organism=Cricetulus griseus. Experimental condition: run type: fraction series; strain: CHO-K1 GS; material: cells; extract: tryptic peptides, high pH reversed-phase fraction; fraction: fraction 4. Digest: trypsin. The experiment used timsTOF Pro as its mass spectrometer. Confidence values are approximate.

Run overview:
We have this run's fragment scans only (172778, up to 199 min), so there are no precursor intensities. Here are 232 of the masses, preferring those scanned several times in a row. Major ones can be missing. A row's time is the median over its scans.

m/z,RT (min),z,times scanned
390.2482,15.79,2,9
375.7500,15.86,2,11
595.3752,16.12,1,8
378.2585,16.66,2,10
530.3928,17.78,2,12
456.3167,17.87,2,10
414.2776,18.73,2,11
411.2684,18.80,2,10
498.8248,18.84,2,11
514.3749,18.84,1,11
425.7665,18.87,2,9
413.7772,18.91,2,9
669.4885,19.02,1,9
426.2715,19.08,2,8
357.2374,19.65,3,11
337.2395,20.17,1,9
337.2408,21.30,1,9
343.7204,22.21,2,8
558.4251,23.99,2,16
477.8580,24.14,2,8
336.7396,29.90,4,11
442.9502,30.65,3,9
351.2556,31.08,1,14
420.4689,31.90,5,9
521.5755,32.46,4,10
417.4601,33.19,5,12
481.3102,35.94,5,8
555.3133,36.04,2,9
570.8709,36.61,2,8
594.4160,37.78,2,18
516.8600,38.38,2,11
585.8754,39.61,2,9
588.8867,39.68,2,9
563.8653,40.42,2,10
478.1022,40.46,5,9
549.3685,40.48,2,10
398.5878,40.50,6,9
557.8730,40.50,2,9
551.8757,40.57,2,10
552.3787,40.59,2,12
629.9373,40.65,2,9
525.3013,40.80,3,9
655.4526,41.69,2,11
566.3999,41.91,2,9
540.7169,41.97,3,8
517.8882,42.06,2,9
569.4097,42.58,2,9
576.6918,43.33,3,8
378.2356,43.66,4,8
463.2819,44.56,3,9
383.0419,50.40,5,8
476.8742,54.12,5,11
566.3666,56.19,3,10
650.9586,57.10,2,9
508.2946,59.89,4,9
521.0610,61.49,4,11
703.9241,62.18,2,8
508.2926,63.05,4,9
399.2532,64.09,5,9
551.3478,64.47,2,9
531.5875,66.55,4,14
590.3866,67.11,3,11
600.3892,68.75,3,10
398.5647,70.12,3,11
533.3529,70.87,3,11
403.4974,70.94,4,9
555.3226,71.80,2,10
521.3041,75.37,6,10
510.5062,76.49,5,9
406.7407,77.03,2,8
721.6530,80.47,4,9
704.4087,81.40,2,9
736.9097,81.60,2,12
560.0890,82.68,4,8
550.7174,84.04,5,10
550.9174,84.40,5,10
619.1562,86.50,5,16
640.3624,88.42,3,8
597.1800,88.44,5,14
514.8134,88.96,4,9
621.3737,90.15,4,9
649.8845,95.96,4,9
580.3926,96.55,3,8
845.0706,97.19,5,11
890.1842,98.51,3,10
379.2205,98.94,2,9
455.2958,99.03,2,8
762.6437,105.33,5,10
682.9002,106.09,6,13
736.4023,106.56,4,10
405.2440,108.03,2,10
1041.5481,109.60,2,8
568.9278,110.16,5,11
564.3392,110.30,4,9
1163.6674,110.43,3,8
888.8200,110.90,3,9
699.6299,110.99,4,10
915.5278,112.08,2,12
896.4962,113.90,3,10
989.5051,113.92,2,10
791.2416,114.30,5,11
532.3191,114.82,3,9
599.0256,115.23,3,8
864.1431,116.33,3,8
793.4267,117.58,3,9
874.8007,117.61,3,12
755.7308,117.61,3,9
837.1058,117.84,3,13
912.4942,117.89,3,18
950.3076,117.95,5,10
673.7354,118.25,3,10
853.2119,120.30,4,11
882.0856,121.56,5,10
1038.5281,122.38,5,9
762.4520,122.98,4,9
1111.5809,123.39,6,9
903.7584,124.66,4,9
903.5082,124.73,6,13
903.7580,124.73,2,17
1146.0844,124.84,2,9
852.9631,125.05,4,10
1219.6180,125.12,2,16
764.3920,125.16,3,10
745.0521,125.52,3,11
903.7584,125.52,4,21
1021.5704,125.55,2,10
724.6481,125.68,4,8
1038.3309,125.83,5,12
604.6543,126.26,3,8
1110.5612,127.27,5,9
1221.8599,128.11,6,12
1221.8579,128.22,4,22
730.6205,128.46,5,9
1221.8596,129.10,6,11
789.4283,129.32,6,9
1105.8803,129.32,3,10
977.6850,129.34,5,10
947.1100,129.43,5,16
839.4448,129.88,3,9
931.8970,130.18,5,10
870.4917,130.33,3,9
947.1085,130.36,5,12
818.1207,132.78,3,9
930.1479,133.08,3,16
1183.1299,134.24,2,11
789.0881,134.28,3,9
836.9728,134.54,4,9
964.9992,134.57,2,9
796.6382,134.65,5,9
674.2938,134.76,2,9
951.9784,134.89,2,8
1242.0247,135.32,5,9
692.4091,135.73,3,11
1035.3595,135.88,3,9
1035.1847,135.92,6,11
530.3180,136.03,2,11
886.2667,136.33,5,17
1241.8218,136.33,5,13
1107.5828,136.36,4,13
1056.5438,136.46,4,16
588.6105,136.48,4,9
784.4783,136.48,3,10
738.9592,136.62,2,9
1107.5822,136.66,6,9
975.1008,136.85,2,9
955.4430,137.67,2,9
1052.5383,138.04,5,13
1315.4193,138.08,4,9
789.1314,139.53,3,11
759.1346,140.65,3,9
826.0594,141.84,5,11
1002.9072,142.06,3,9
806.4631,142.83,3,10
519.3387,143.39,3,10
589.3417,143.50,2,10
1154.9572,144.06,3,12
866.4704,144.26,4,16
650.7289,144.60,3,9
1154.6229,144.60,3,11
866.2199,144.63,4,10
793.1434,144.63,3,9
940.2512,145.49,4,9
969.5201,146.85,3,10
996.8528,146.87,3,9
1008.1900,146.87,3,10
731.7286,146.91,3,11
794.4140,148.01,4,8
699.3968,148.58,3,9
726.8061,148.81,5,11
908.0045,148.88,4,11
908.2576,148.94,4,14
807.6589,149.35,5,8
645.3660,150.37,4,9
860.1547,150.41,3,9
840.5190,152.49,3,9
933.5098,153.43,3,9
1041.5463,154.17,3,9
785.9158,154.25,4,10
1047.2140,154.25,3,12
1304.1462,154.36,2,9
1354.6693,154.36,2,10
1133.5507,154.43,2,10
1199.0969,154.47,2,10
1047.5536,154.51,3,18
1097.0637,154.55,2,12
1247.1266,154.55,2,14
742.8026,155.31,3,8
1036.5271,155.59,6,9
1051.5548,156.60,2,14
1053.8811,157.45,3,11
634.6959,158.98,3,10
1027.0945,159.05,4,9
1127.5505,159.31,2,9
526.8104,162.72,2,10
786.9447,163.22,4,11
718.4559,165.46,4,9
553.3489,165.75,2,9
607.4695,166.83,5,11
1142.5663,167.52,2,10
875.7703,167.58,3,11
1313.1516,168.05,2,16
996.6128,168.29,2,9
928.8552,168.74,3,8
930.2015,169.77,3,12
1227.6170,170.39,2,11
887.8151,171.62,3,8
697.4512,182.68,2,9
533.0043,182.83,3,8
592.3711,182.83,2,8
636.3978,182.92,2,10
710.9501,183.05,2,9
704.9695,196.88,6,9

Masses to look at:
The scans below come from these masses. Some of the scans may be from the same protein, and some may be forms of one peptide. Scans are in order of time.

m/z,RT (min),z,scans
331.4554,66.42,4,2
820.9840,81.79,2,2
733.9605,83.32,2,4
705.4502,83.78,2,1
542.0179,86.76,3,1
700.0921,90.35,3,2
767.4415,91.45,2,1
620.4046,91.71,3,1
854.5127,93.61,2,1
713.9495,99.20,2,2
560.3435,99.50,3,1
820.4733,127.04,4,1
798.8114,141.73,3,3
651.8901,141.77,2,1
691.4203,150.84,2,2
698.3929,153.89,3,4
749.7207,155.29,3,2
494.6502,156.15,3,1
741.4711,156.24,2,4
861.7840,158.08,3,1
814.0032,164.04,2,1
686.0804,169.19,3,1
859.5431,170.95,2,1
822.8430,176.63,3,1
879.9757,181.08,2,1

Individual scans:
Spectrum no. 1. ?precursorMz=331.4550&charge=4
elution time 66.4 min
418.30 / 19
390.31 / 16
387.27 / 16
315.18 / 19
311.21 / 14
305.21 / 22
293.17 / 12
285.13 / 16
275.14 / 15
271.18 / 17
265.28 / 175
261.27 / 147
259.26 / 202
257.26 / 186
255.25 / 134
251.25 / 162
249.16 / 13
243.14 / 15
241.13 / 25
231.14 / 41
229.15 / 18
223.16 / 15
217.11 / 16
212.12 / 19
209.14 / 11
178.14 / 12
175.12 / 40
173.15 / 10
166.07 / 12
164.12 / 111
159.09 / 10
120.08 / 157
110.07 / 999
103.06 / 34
Peaks accounted for: {"imm(H)": 110.07, "imm(F)": 120.08, "y1": 175.12, "y2-NH3": 271.18, "internal FH": 285.13, "cleaved tag": 305.21, "y3": 387.27, "a1": 390.31, "b1": 418.30}
Proposed sequence: [TMTpro]-LHPFHVIR
Match confidence: probable, 90%

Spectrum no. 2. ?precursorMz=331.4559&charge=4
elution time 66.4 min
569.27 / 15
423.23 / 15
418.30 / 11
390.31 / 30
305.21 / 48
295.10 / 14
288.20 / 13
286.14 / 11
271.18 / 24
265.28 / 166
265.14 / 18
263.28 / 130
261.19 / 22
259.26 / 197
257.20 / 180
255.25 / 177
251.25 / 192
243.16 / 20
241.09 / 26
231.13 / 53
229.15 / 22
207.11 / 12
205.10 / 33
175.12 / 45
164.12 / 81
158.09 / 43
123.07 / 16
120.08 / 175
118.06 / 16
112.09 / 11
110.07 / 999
Peaks accounted for: {"imm(H)": 110.07, "imm(R-NH3)": 112.09, "imm(F)": 120.08, "y1-NH3": 158.09, "y1": 175.12, "y2-NH3": 271.18, "y2": 288.20, "cleaved tag": 305.21, "a1": 390.31, "b1": 418.30}
Proposed sequence: [TMTpro]-LHPFHVIR
Match confidence: probable, 90%

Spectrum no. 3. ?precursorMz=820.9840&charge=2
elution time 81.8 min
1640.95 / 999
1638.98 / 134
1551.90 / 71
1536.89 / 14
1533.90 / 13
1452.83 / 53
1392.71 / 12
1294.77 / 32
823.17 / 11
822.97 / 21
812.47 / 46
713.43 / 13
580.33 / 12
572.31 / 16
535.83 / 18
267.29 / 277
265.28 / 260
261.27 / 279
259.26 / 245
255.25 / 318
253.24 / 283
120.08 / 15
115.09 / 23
Peaks accounted for: {"imm(F)": 120.08, "y6": 572.31, "b3": 580.33, "precursor-NH3++": 812.47, "b7": 1294.77, "b9": 1452.83, "b10-H2O": 1533.90, "b10": 1551.90, "precursor": 1640.95}
Proposed sequence: [TMTpro]-GAFGK[TMTpro]PQGTVA
Match confidence: probable, 90%

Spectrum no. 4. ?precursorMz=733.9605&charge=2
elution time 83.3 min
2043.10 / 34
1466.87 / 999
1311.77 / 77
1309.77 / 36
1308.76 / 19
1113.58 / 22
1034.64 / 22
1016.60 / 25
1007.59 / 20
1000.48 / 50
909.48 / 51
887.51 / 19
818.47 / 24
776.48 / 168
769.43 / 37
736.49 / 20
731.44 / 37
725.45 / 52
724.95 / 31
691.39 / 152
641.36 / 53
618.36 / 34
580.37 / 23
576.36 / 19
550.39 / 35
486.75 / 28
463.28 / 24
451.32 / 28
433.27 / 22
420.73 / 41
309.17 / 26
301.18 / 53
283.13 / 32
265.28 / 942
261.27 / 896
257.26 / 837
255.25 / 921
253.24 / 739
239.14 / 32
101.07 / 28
Peaks accounted for: {"imm(Q)": 101.07, "b1": 433.27, "y1": 451.32, "y2": 550.39, "precursor-H2O++": 724.95, "precursor-NH3++": 725.45, "b4": 731.44, "y4": 736.49, "b5": 818.47, "b7": 1016.60, "y7": 1034.64}
Proposed sequence: [TMTpro]-QALNSVVK[TMTpro]
Match confidence: probable, 90%

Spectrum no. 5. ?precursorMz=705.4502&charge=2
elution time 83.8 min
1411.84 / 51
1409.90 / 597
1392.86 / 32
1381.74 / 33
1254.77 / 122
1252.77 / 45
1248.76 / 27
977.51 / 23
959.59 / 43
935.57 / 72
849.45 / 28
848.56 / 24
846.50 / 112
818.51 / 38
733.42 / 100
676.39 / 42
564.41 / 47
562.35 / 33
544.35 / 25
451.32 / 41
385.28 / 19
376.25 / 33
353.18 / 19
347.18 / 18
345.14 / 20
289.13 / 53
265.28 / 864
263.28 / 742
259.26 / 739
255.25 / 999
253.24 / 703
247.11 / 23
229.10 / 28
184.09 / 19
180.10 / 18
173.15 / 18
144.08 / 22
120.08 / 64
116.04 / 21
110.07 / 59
Peaks accounted for: {"b1": 376.25, "y1": 451.32, "b3-H2O": 544.35, "b3": 562.35, "y2": 564.41, "b4": 676.39, "b5": 733.42, "a6": 818.51, "b6": 846.50, "y5": 848.56, "b7": 959.59, "precursor": 1409.90}
Proposed sequence: [TMTpro]-AVSNGIIK[TMTpro]
Match confidence: probable, 90%

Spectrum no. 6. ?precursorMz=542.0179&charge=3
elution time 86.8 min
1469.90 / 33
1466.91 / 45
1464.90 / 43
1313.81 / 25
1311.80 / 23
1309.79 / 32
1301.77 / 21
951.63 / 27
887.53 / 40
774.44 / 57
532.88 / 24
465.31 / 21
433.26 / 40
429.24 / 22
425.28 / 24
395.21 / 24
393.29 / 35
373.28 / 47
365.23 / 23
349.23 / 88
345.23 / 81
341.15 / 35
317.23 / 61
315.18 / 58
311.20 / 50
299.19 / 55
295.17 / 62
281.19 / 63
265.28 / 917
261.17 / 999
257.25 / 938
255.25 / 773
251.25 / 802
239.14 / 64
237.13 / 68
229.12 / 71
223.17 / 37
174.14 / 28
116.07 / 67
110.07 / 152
Peaks accounted for: {"y3": 345.23, "b4++": 532.88, "y7": 774.44, "y8": 887.53}
Proposed sequence: [TMTpro]-K[TMTpro]ITLQSIGR
Match confidence: likely, 65%

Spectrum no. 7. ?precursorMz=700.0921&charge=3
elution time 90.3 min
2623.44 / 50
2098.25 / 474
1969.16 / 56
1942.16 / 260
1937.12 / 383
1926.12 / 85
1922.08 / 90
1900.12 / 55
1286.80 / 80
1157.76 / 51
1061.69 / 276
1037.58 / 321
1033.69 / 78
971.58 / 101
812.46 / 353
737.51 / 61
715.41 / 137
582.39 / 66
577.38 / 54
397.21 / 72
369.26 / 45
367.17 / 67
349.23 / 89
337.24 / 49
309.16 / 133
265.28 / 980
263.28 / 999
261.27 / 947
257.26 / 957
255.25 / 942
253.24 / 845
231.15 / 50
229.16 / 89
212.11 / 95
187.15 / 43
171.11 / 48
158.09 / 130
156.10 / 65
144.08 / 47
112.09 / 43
Peaks accounted for: {"imm(R-NH3)": 112.09, "y1-NH3": 158.09, "b1++": 369.26, "y7": 715.41, "b1": 737.51, "y8": 812.46, "a4": 1033.69, "y10": 1037.58, "b4": 1061.69, "b6": 1286.80, "precursor": 2098.25}
Proposed sequence: [TMTpro]-K[TMTpro]PNLPQPGTLAPTR
Match confidence: probable, 90%

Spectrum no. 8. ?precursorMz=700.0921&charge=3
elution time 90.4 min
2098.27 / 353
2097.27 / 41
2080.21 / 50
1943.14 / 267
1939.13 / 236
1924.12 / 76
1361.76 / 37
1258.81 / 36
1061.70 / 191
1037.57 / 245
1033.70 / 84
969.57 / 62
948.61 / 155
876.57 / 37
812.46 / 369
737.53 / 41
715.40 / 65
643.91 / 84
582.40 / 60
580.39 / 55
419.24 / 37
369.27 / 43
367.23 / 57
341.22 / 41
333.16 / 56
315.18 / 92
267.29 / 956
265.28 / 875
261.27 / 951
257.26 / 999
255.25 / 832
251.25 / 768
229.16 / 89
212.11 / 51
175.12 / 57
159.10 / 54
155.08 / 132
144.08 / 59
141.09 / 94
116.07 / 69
The same precursor as scan 7 and at about the same time. The peaks in common include scan 7's b1++, b4, y7, y8 and y10.
Peaks accounted for: {"y1": 175.12, "b1++": 369.27, "b6++": 643.91, "y7": 715.40, "y8": 812.46, "b3": 948.61, "a4": 1033.70, "y10": 1037.57, "b4": 1061.70, "y13": 1361.76, "b13": 1924.12, "precursor": 2098.27}
Proposed sequence: [TMTpro]-K[TMTpro]PNLPQPGTLAPTR
Match confidence: probable, 90%

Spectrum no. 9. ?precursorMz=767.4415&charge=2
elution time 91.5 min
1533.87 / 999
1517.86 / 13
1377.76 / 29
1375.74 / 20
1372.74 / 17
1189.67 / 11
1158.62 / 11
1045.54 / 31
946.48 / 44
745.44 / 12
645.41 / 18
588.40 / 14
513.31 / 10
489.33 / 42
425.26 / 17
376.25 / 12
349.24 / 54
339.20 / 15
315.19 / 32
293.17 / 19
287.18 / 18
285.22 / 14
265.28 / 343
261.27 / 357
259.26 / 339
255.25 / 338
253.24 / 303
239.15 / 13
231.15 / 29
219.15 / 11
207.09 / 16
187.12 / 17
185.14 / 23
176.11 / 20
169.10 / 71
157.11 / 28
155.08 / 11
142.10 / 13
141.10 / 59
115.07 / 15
Peaks accounted for: {"y1-H2O": 157.11, "b1": 376.25, "y4-NH3": 425.26, "b2": 489.33, "y5": 513.31, "b3": 588.40, "b4": 645.41, "y10": 946.48, "y11": 1045.54, "y12": 1158.62, "b10": 1189.67, "precursor": 1533.87}
Proposed sequence: [TMTpro]-ALVGGTMSAPAVR
Match confidence: probable, 90%

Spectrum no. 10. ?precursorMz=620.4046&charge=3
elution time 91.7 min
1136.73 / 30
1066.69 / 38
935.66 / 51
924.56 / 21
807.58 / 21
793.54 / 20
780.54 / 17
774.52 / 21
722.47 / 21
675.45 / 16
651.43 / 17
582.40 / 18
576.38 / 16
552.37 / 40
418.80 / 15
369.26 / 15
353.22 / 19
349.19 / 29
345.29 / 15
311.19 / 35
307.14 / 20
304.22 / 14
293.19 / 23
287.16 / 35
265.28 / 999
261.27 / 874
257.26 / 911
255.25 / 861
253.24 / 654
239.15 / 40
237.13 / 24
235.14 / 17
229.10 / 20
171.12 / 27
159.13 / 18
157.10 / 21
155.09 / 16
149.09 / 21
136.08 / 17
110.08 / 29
Peaks accounted for: {"y4-NH3++": 353.22, "b1++": 369.26, "b2++": 418.80, "y2": 552.37, "y3": 651.43, "y4": 722.47, "y6": 924.56, "b3": 935.66, "b4": 1066.69}
Proposed sequence: [TMTpro]-K[TMTpro]VVMAAVTK[TMTpro]
Match confidence: probable, 90%

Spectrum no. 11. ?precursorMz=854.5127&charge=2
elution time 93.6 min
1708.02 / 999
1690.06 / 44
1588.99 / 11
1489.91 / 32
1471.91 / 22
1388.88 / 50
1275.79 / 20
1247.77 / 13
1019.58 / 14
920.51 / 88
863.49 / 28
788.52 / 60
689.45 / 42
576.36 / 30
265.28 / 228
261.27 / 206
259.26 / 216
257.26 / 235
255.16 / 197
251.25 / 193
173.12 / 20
Peaks accounted for: {"b3": 576.36, "b4": 689.45, "b5": 788.52, "y6": 863.49, "y7": 920.51, "y8": 1019.58, "precursor": 1708.02}
Proposed sequence: [TMTpro]-VTALVGPNGSGK[TMTpro]
Match confidence: probable, 90%

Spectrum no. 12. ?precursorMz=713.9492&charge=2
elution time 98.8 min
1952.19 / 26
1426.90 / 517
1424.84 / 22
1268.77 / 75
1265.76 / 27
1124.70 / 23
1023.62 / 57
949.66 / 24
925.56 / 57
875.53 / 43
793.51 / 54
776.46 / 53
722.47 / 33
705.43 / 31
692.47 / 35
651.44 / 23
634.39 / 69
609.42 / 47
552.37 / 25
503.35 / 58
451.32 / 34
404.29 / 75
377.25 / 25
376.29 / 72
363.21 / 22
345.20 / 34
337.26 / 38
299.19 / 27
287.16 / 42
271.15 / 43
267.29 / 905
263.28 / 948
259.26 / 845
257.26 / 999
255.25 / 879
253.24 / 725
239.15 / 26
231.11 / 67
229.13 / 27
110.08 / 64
Relative to scan 10, this peptide measures about 432.31 Da lighter. The peaks in common include that scan's y2, y3 and y4. Moved by the same mass: scan 10's b3 to 503.35 (b2 here), b4 to 634.39 (b3 here).
Peaks accounted for: {"a1": 376.29, "b1": 404.29, "y1": 451.32, "b2": 503.35, "y2": 552.37, "b3": 634.39, "y3": 651.44, "b4": 705.43, "y4": 722.47, "b5": 776.46, "y5": 793.51, "b6": 875.53, "y7": 1023.62, "precursor": 1426.90}
Proposed sequence: [TMTpro]-VVMAAVTK[TMTpro]
Match confidence: probable, 90%

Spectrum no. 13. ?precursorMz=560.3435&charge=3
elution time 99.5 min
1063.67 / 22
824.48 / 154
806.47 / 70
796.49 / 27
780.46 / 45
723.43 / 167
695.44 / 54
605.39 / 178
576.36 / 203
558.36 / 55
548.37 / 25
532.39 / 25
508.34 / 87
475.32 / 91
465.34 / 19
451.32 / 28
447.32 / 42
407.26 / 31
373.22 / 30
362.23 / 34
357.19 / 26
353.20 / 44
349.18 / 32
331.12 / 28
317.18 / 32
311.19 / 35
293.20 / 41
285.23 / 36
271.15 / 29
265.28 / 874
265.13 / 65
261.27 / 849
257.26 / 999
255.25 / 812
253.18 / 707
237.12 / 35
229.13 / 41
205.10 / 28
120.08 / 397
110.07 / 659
Peaks accounted for: {"imm(H)": 110.07, "imm(F)": 120.08, "b1": 362.23, "a2": 447.32, "y1": 451.32, "b2": 475.32, "y2": 508.34, "a3": 548.37, "b3-H2O": 558.36, "b3": 576.36, "y3": 605.39, "a4": 695.44, "b4": 723.43, "a5": 796.49, "b5-H2O": 806.47, "b5": 824.48}
Proposed sequence: [TMTpro]-GLTFTLHPGK[TMTpro]
Match confidence: confident, 99%

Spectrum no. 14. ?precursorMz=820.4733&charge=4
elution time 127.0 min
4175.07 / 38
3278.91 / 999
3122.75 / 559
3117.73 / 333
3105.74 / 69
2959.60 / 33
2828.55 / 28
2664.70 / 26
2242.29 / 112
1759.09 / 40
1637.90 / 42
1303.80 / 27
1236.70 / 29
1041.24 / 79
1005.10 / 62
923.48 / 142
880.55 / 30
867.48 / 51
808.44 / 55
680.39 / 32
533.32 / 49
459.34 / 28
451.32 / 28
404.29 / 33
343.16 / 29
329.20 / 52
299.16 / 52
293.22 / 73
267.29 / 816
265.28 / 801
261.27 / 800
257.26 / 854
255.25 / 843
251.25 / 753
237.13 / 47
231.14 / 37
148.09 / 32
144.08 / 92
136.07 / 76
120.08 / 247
Peaks accounted for: {"imm(F)": 120.08, "imm(Y)": 136.07, "b1": 404.29, "y1": 451.32, "b2": 533.32, "b3": 680.39, "b4": 808.44, "b5": 923.48, "y12++": 1005.10, "y10": 1759.09, "b19": 2828.55}
Proposed sequence: [TMTpro]-VEFQDISFSYPSRPEK[TMTpro]PVLK[TMTpro]
Match confidence: probable, 90%

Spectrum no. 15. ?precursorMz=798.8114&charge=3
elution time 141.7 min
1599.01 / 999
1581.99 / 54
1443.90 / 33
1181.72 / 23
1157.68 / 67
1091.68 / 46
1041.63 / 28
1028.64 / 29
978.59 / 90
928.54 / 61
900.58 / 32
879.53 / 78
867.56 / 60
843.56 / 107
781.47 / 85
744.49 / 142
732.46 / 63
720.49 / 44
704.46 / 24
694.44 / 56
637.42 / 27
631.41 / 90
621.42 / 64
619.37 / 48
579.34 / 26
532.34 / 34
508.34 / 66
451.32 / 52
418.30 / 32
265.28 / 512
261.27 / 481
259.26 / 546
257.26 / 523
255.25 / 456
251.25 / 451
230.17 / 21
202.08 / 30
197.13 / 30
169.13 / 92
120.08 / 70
Peaks accounted for: {"imm(F)": 120.08, "y1": 451.32, "b2": 532.34, "y9++": 619.37, "b3": 631.41, "y3": 637.42, "y4": 694.44, "b4": 744.49, "y5": 781.47, "b5": 843.56, "b6": 900.58, "y6": 928.54, "b7": 1028.64, "y7": 1041.63, "b8": 1157.68}
Proposed sequence: [TMTpro]-QVVLVGQEPVLFSGSVK[TMTpro]
Match confidence: confident, 99%

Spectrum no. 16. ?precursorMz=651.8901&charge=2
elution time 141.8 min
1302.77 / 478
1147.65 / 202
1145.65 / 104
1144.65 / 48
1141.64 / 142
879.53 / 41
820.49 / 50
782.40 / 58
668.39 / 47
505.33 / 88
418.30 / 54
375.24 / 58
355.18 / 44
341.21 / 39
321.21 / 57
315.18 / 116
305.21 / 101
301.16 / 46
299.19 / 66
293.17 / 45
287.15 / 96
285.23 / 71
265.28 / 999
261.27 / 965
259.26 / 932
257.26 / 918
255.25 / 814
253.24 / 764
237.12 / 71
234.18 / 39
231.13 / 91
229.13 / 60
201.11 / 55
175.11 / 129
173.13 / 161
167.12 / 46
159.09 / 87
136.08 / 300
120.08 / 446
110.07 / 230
Peaks accounted for: {"imm(F)": 120.08, "imm(Y)": 136.08, "cleaved tag": 305.21, "y3": 375.24, "b1": 418.30, "b3": 668.39, "precursor": 1302.77}
Proposed sequence: [TMTpro]-LYSLFLSR
Match confidence: probable, 90%

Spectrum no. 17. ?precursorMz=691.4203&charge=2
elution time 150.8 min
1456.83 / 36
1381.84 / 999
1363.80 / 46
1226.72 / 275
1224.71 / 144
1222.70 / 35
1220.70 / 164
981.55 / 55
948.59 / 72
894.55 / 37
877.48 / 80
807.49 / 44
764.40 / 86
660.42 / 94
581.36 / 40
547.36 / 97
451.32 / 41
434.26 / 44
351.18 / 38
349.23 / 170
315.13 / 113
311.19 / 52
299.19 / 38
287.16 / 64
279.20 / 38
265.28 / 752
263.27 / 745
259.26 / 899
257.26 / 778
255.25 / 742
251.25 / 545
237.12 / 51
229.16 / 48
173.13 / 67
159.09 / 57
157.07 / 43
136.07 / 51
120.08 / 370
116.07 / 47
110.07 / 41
Peaks accounted for: {"imm(F)": 120.08, "b3": 660.42, "b4": 807.49, "y8": 948.59, "b6": 981.55, "precursor": 1381.84}
Proposed sequence: [TMTpro]-ELLFSSLLR
Match confidence: probable, 90%

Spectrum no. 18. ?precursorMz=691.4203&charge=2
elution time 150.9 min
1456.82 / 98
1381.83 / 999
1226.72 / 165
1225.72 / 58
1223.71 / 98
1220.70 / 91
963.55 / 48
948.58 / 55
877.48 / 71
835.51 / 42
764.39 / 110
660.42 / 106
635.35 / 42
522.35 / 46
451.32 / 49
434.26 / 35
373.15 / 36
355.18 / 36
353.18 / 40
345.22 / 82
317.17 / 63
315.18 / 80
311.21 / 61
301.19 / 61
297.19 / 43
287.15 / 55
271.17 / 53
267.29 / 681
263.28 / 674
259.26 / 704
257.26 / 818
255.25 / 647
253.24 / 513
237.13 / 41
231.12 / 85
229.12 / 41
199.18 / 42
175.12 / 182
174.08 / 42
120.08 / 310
Peaks accounted for: {"imm(F)": 120.08, "y1": 175.12, "y2-NH3": 271.17, "b1": 434.26, "b3": 660.42, "y7": 835.51, "y8": 948.58, "b6-H2O": 963.55, "precursor": 1381.83}
Proposed sequence: [TMTpro]-ELLFSSLLR
Match confidence: probable, 90%

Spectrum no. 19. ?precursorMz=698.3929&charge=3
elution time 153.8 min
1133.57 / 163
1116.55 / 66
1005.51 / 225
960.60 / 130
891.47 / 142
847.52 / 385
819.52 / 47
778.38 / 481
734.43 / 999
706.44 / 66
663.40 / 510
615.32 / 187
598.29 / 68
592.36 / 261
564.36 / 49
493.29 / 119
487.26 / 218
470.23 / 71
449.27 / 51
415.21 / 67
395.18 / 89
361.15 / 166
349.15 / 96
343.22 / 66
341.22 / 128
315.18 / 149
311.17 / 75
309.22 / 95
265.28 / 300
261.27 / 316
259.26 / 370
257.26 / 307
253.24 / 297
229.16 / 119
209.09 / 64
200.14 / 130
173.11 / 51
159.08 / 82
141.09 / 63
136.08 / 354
Peaks accounted for: {"imm(Y)": 136.08, "y5-NH3": 470.23, "y5": 487.26, "b2": 493.29, "a3": 564.36, "b3": 592.36, "y6-NH3": 598.29, "y6": 615.32, "b4": 663.40, "a5": 706.44, "b5": 734.43, "y7": 778.38, "a6": 819.52, "b6": 847.52, "y8": 891.47, "b7": 960.60, "y9": 1005.51, "y10-NH3": 1116.55, "y10": 1133.57}
Proposed sequence: [TMTpro]-STVAALLQNLYQPTGGR
Match confidence: confident, 99%

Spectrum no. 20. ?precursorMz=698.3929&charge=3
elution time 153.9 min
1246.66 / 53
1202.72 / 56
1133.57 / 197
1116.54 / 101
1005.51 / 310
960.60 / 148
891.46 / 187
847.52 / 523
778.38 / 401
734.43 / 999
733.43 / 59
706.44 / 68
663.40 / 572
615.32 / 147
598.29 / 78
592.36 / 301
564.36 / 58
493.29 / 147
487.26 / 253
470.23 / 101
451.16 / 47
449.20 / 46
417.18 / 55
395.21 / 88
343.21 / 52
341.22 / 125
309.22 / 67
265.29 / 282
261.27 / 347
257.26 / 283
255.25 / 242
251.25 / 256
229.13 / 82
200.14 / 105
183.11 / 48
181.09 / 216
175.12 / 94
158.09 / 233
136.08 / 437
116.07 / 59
Same precursor as scan 19 and at about the same time. Recurring here: that scan's b6, b7, y5, y6, y7, y8, y9 and y10.
Peaks accounted for: {"imm(Y)": 136.08, "y1-NH3": 158.09, "y1": 175.12, "y5-NH3": 470.23, "y5": 487.26, "b2": 493.29, "a3": 564.36, "b3": 592.36, "y6-NH3": 598.29, "y6": 615.32, "b4": 663.40, "a5": 706.44, "b5": 734.43, "y7": 778.38, "b6": 847.52, "y8": 891.46, "b7": 960.60, "y9": 1005.51, "y10-NH3": 1116.54, "y10": 1133.57, "y11": 1246.66}
Proposed sequence: [TMTpro]-STVAALLQNLYQPTGGR
Match confidence: confident, 99%

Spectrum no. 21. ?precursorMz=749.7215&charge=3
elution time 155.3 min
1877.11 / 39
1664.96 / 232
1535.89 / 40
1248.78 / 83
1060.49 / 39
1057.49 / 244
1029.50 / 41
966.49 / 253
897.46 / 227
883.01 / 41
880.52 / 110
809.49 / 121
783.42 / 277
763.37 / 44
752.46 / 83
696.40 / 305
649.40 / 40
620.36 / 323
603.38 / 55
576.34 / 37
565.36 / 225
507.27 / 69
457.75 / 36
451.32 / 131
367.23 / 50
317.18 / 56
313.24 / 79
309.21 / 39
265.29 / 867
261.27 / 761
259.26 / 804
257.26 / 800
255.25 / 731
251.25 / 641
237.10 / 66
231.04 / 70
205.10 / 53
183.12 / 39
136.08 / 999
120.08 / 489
Peaks accounted for: {"imm(F)": 120.08, "imm(Y)": 136.08, "y1": 451.32, "b2": 507.27, "y2": 565.36, "b3": 620.36, "y3": 696.40, "b4": 783.42, "y4": 809.49, "y5": 880.52, "b5": 897.46, "a6": 1029.50, "b6": 1057.49}
Proposed sequence: [TMTpro]-SDLYNC[Carbamidomethyl]FYAIMNK[TMTpro]
Match confidence: confident, 99%

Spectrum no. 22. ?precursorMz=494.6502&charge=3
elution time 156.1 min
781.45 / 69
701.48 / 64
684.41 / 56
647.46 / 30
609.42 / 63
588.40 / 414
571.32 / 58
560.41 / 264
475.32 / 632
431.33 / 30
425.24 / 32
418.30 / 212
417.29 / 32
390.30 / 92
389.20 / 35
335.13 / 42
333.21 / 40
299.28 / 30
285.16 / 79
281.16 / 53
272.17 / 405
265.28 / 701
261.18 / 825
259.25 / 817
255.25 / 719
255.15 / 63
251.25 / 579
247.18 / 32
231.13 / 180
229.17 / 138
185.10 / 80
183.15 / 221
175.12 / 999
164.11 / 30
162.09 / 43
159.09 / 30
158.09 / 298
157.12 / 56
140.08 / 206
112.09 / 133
Peaks accounted for: {"imm(R-NH3)": 112.09, "y1-NH3": 158.09, "y1": 175.12, "y3-H2O++": 185.10, "y2-NH3": 255.15, "y2": 272.17, "a1": 390.30, "b1": 418.30, "b2": 475.32, "a3": 560.41, "y5": 571.32, "b3": 588.40, "y6": 684.41, "b4": 701.48, "y7": 781.45}
Proposed sequence: [TMTpro]-LGLIPILADPR
Match confidence: confident, 99%

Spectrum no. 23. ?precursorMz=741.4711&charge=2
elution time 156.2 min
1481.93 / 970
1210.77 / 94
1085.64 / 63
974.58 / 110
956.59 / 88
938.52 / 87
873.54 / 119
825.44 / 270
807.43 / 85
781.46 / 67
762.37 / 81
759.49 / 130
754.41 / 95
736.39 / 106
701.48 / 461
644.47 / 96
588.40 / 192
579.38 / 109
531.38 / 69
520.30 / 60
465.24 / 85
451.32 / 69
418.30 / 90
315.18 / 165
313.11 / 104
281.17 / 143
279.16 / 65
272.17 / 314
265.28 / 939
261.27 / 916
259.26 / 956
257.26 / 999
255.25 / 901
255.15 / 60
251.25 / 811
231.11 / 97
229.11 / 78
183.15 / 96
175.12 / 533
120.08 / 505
The same neutral mass as scan 22, in a different charge state and at about the same time. Recurring here: scan 22's b1, b3, b4, y1, y2 and y7.
Peaks accounted for: {"y1": 175.12, "y2-NH3": 255.15, "y2": 272.17, "b1": 418.30, "b3": 588.40, "b4": 701.48, "y7": 781.46, "b9": 1210.77, "precursor": 1481.93}
Proposed sequence: [TMTpro]-LGLIPILADPR
Match confidence: confident, 98%
Probable second peptide in the scan: [TMTpro]-LLLDNTQIMNALQK[TMTpro], 3+, precursor 741.77. Ions: y1 451.32, b2 531.38, y2 579.38, b3 644.47, b4 759.49, b5 873.54, b6 974.58

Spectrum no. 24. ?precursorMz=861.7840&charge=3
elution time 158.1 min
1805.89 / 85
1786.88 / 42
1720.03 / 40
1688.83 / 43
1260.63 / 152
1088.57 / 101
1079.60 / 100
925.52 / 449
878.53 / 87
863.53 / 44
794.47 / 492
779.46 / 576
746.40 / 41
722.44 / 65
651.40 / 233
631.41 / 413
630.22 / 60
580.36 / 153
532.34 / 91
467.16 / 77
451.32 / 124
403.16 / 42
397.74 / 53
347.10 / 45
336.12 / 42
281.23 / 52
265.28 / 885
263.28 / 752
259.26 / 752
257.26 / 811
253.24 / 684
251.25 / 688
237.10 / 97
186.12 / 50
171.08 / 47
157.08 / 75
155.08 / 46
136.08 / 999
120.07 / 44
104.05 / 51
Peaks accounted for: {"imm(M)": 104.05, "imm(Y)": 136.08, "y1": 451.32, "internal MYGD": 467.16, "b2": 532.34, "y2": 580.36, "b3": 631.41, "y3": 651.40, "y4": 722.44, "y5": 779.46, "b4": 794.47, "y6": 878.53, "b5": 925.52, "y8": 1079.60, "b6": 1088.57, "b8": 1260.63, "b13-H2O": 1786.88}
Proposed sequence: [TMTpro]-NLVYMYGDMLSNVGAAEK[TMTpro]
Match confidence: confident, 99%

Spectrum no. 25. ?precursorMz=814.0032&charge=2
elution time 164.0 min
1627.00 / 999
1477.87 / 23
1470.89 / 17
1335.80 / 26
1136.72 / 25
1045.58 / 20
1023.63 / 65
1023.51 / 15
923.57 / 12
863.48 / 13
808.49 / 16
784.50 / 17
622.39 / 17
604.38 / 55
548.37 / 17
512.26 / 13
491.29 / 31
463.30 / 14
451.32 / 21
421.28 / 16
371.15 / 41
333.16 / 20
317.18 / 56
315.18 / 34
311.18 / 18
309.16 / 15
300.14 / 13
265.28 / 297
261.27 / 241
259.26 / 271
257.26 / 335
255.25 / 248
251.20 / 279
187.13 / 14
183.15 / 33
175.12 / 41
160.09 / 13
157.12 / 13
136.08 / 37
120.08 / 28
Peaks accounted for: {"y1": 175.12, "a1": 463.30, "b1": 491.29, "b2": 604.38, "y9": 1023.63, "y10": 1136.72, "precursor": 1627.00}
Proposed sequence: [TMTpro]-WLPLNANILLR
Match confidence: probable, 90%

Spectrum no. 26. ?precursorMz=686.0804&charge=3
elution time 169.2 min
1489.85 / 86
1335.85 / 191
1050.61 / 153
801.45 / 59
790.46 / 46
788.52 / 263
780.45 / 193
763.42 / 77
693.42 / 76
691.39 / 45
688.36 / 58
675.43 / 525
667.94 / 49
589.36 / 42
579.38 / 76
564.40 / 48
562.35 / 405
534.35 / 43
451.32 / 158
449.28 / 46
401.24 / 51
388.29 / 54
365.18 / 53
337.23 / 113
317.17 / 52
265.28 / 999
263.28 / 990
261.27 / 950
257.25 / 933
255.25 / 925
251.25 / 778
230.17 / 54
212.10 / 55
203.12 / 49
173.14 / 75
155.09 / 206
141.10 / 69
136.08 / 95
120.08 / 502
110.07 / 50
Peaks accounted for: {"imm(F)": 120.08, "y1": 451.32, "a3": 534.35, "b3": 562.35, "y2": 579.38, "b4": 675.43, "y9++": 691.39, "y3": 693.42, "y4-NH3": 763.42, "y4": 780.45, "b5": 788.52, "b7": 1050.61}
Proposed sequence: [TMTpro]-GSLILFDILSNQK[TMTpro]
Match confidence: confident, 99%

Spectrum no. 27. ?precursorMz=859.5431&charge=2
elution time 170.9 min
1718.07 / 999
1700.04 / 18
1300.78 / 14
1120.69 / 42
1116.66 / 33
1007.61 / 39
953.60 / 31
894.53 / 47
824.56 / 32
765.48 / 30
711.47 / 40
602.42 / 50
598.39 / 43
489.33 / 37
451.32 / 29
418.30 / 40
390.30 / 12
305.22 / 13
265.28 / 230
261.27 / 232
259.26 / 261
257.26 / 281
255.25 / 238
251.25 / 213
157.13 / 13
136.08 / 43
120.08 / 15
Peaks accounted for: {"imm(F)": 120.08, "imm(Y)": 136.08, "cleaved tag": 305.22, "a1": 390.30, "b1": 418.30, "y1": 451.32, "b2": 489.33, "y2": 598.39, "b3": 602.42, "y3": 711.47, "b4": 765.48, "y4": 824.56, "b5": 894.53, "y5": 953.60, "b6": 1007.61, "y6": 1116.66, "b7": 1120.69, "y8": 1300.78, "precursor": 1718.07}
Proposed sequence: [TMTpro]-IAIYELLFK[TMTpro]
Match confidence: confident, 99%

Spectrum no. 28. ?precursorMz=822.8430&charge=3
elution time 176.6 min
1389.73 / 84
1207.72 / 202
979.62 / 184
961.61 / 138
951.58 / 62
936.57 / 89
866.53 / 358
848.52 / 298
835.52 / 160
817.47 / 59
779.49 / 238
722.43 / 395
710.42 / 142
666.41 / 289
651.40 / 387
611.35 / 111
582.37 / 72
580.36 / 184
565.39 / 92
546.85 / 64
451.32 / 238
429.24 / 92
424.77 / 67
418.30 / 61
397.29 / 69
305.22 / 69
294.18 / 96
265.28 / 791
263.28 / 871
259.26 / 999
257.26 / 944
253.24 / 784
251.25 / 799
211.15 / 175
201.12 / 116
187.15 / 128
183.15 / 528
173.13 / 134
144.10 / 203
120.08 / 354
Peaks accounted for: {"imm(F)": 120.08, "b1": 418.30, "internal SLLD": 429.24, "y1": 451.32, "y2": 580.36, "y3": 651.40, "b3": 666.41, "y4": 722.43, "b4": 779.49, "y5": 835.52, "b5-H2O": 848.52, "b5": 866.53, "y6": 936.57, "b6-H2O": 961.61, "b6": 979.62, "b8": 1207.72}
Proposed sequence: [TMTpro]-LTFLSLLDLPLTIAAEK[TMTpro]
Match confidence: confident, 99%

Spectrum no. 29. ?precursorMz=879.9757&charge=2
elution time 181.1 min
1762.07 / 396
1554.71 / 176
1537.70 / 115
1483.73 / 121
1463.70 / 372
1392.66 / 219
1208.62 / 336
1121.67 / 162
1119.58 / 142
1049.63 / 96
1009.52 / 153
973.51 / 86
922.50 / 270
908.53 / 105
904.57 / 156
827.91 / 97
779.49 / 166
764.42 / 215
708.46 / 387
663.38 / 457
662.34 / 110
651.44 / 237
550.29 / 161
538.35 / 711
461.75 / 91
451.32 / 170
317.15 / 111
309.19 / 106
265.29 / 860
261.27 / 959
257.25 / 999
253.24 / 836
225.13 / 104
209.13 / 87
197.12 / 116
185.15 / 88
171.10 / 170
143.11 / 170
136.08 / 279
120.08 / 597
Peaks accounted for: none
Proposed sequence: unassigned

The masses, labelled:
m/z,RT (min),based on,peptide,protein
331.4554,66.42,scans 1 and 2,[TMTpro]-LHPFHVIR,Ribosomal protein L10-like (A0A3L7HLC1)
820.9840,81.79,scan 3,[TMTpro]-GAFGK[TMTpro]PQGTVA,Ribosomal protein L10-like (A0A3L7HLC1)
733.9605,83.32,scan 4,[TMTpro]-QALNSVVK[TMTpro],Tbc1d23
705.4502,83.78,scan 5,[TMTpro]-AVSNGIIK[TMTpro],Sec23ip
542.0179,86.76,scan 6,[TMTpro]-K[TMTpro]ITLQSIGR (uncertain),"Sec23ip, if the peptide is right"
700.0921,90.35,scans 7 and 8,[TMTpro]-K[TMTpro]PNLPQPGTLAPTR,Antigen peptide transporter 2 (G3HQT1)
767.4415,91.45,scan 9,[TMTpro]-ALVGGTMSAPAVR,Antigen peptide transporter 2 (G3HQT1)
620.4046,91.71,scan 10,[TMTpro]-K[TMTpro]VVMAAVTK[TMTpro],Sec23ip
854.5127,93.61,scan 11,[TMTpro]-VTALVGPNGSGK[TMTpro],Antigen peptide transporter 2 (G3HQT1)
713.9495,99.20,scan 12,[TMTpro]-VVMAAVTK[TMTpro],Sec23ip
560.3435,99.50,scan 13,[TMTpro]-GLTFTLHPGK[TMTpro],Antigen peptide transporter 2 (G3HQT1)
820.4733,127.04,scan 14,[TMTpro]-VEFQDISFSYPSRPEK[TMTpro]PVLK[TMTpro],Antigen peptide transporter 2 (G3HQT1)
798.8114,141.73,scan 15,[TMTpro]-QVVLVGQEPVLFSGSVK[TMTpro],Antigen peptide transporter 2 (G3HQT1)
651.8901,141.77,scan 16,[TMTpro]-LYSLFLSR,Sec23ip
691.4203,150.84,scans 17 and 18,[TMTpro]-ELLFSSLLR,Antigen peptide transporter 2 (G3HQT1)
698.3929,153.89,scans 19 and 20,[TMTpro]-STVAALLQNLYQPTGGR,Antigen peptide transporter 2 (G3HQT1)
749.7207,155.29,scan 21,[TMTpro]-SDLYNC[Carbamidomethyl]FYAIMNK[TMTpro],Tbc1d23
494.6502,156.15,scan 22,[TMTpro]-LGLIPILADPR,Polr1c
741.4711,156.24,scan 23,[TMTpro]-LGLIPILADPR,Polr1c
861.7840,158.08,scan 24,[TMTpro]-NLVYMYGDMLSNVGAAEK[TMTpro],Antigen peptide transporter 2 (G3HQT1)
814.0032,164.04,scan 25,[TMTpro]-WLPLNANILLR,Antigen peptide transporter 2 (G3HQT1)
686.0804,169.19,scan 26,[TMTpro]-GSLILFDILSNQK[TMTpro],Sec23ip
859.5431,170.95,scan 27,[TMTpro]-IAIYELLFK[TMTpro],Rps10
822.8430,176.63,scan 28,[TMTpro]-LTFLSLLDLPLTIAAEK[TMTpro],Antigen peptide transporter 2 (G3HQT1)
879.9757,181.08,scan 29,no label,-

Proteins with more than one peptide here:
- Scans 1, 2 and 3: 2 peptides of Ribosomal protein L10-like (LOC100751893, A0A3L7HLC1). These scans cover residues 91-98 and 117-127 of its 214 residues.
- Scans 4 and 21: 2 peptides of TBC1 domain family member 23 (Tbc1d23, A0A061I9M9). These scans cover residues 143-155 and 636-643 of its 699 residues.
- Scans 5, 10, 12, 16 and 26: 5 peptides of SEC23-interacting protein isoform X1 (Sec23ip, A0A8C2MIY7). These scans cover residues 559-566, 582-594, 606-613 and 713-721 of its 996 residues. Scan 6 may belong here too.
- Scans 7, 8, 9, 11, 13, 14, 15, 17, 18, 19, 20, 24, 25 and 28: 11 peptides of Antigen peptide transporter 2 (I79_013187, G3HQT1). These scans cover residues 81-93, 227-235, 263-273, 292-308, 425-442, 450-463, 468-526 and 545-561 of its 703 residues.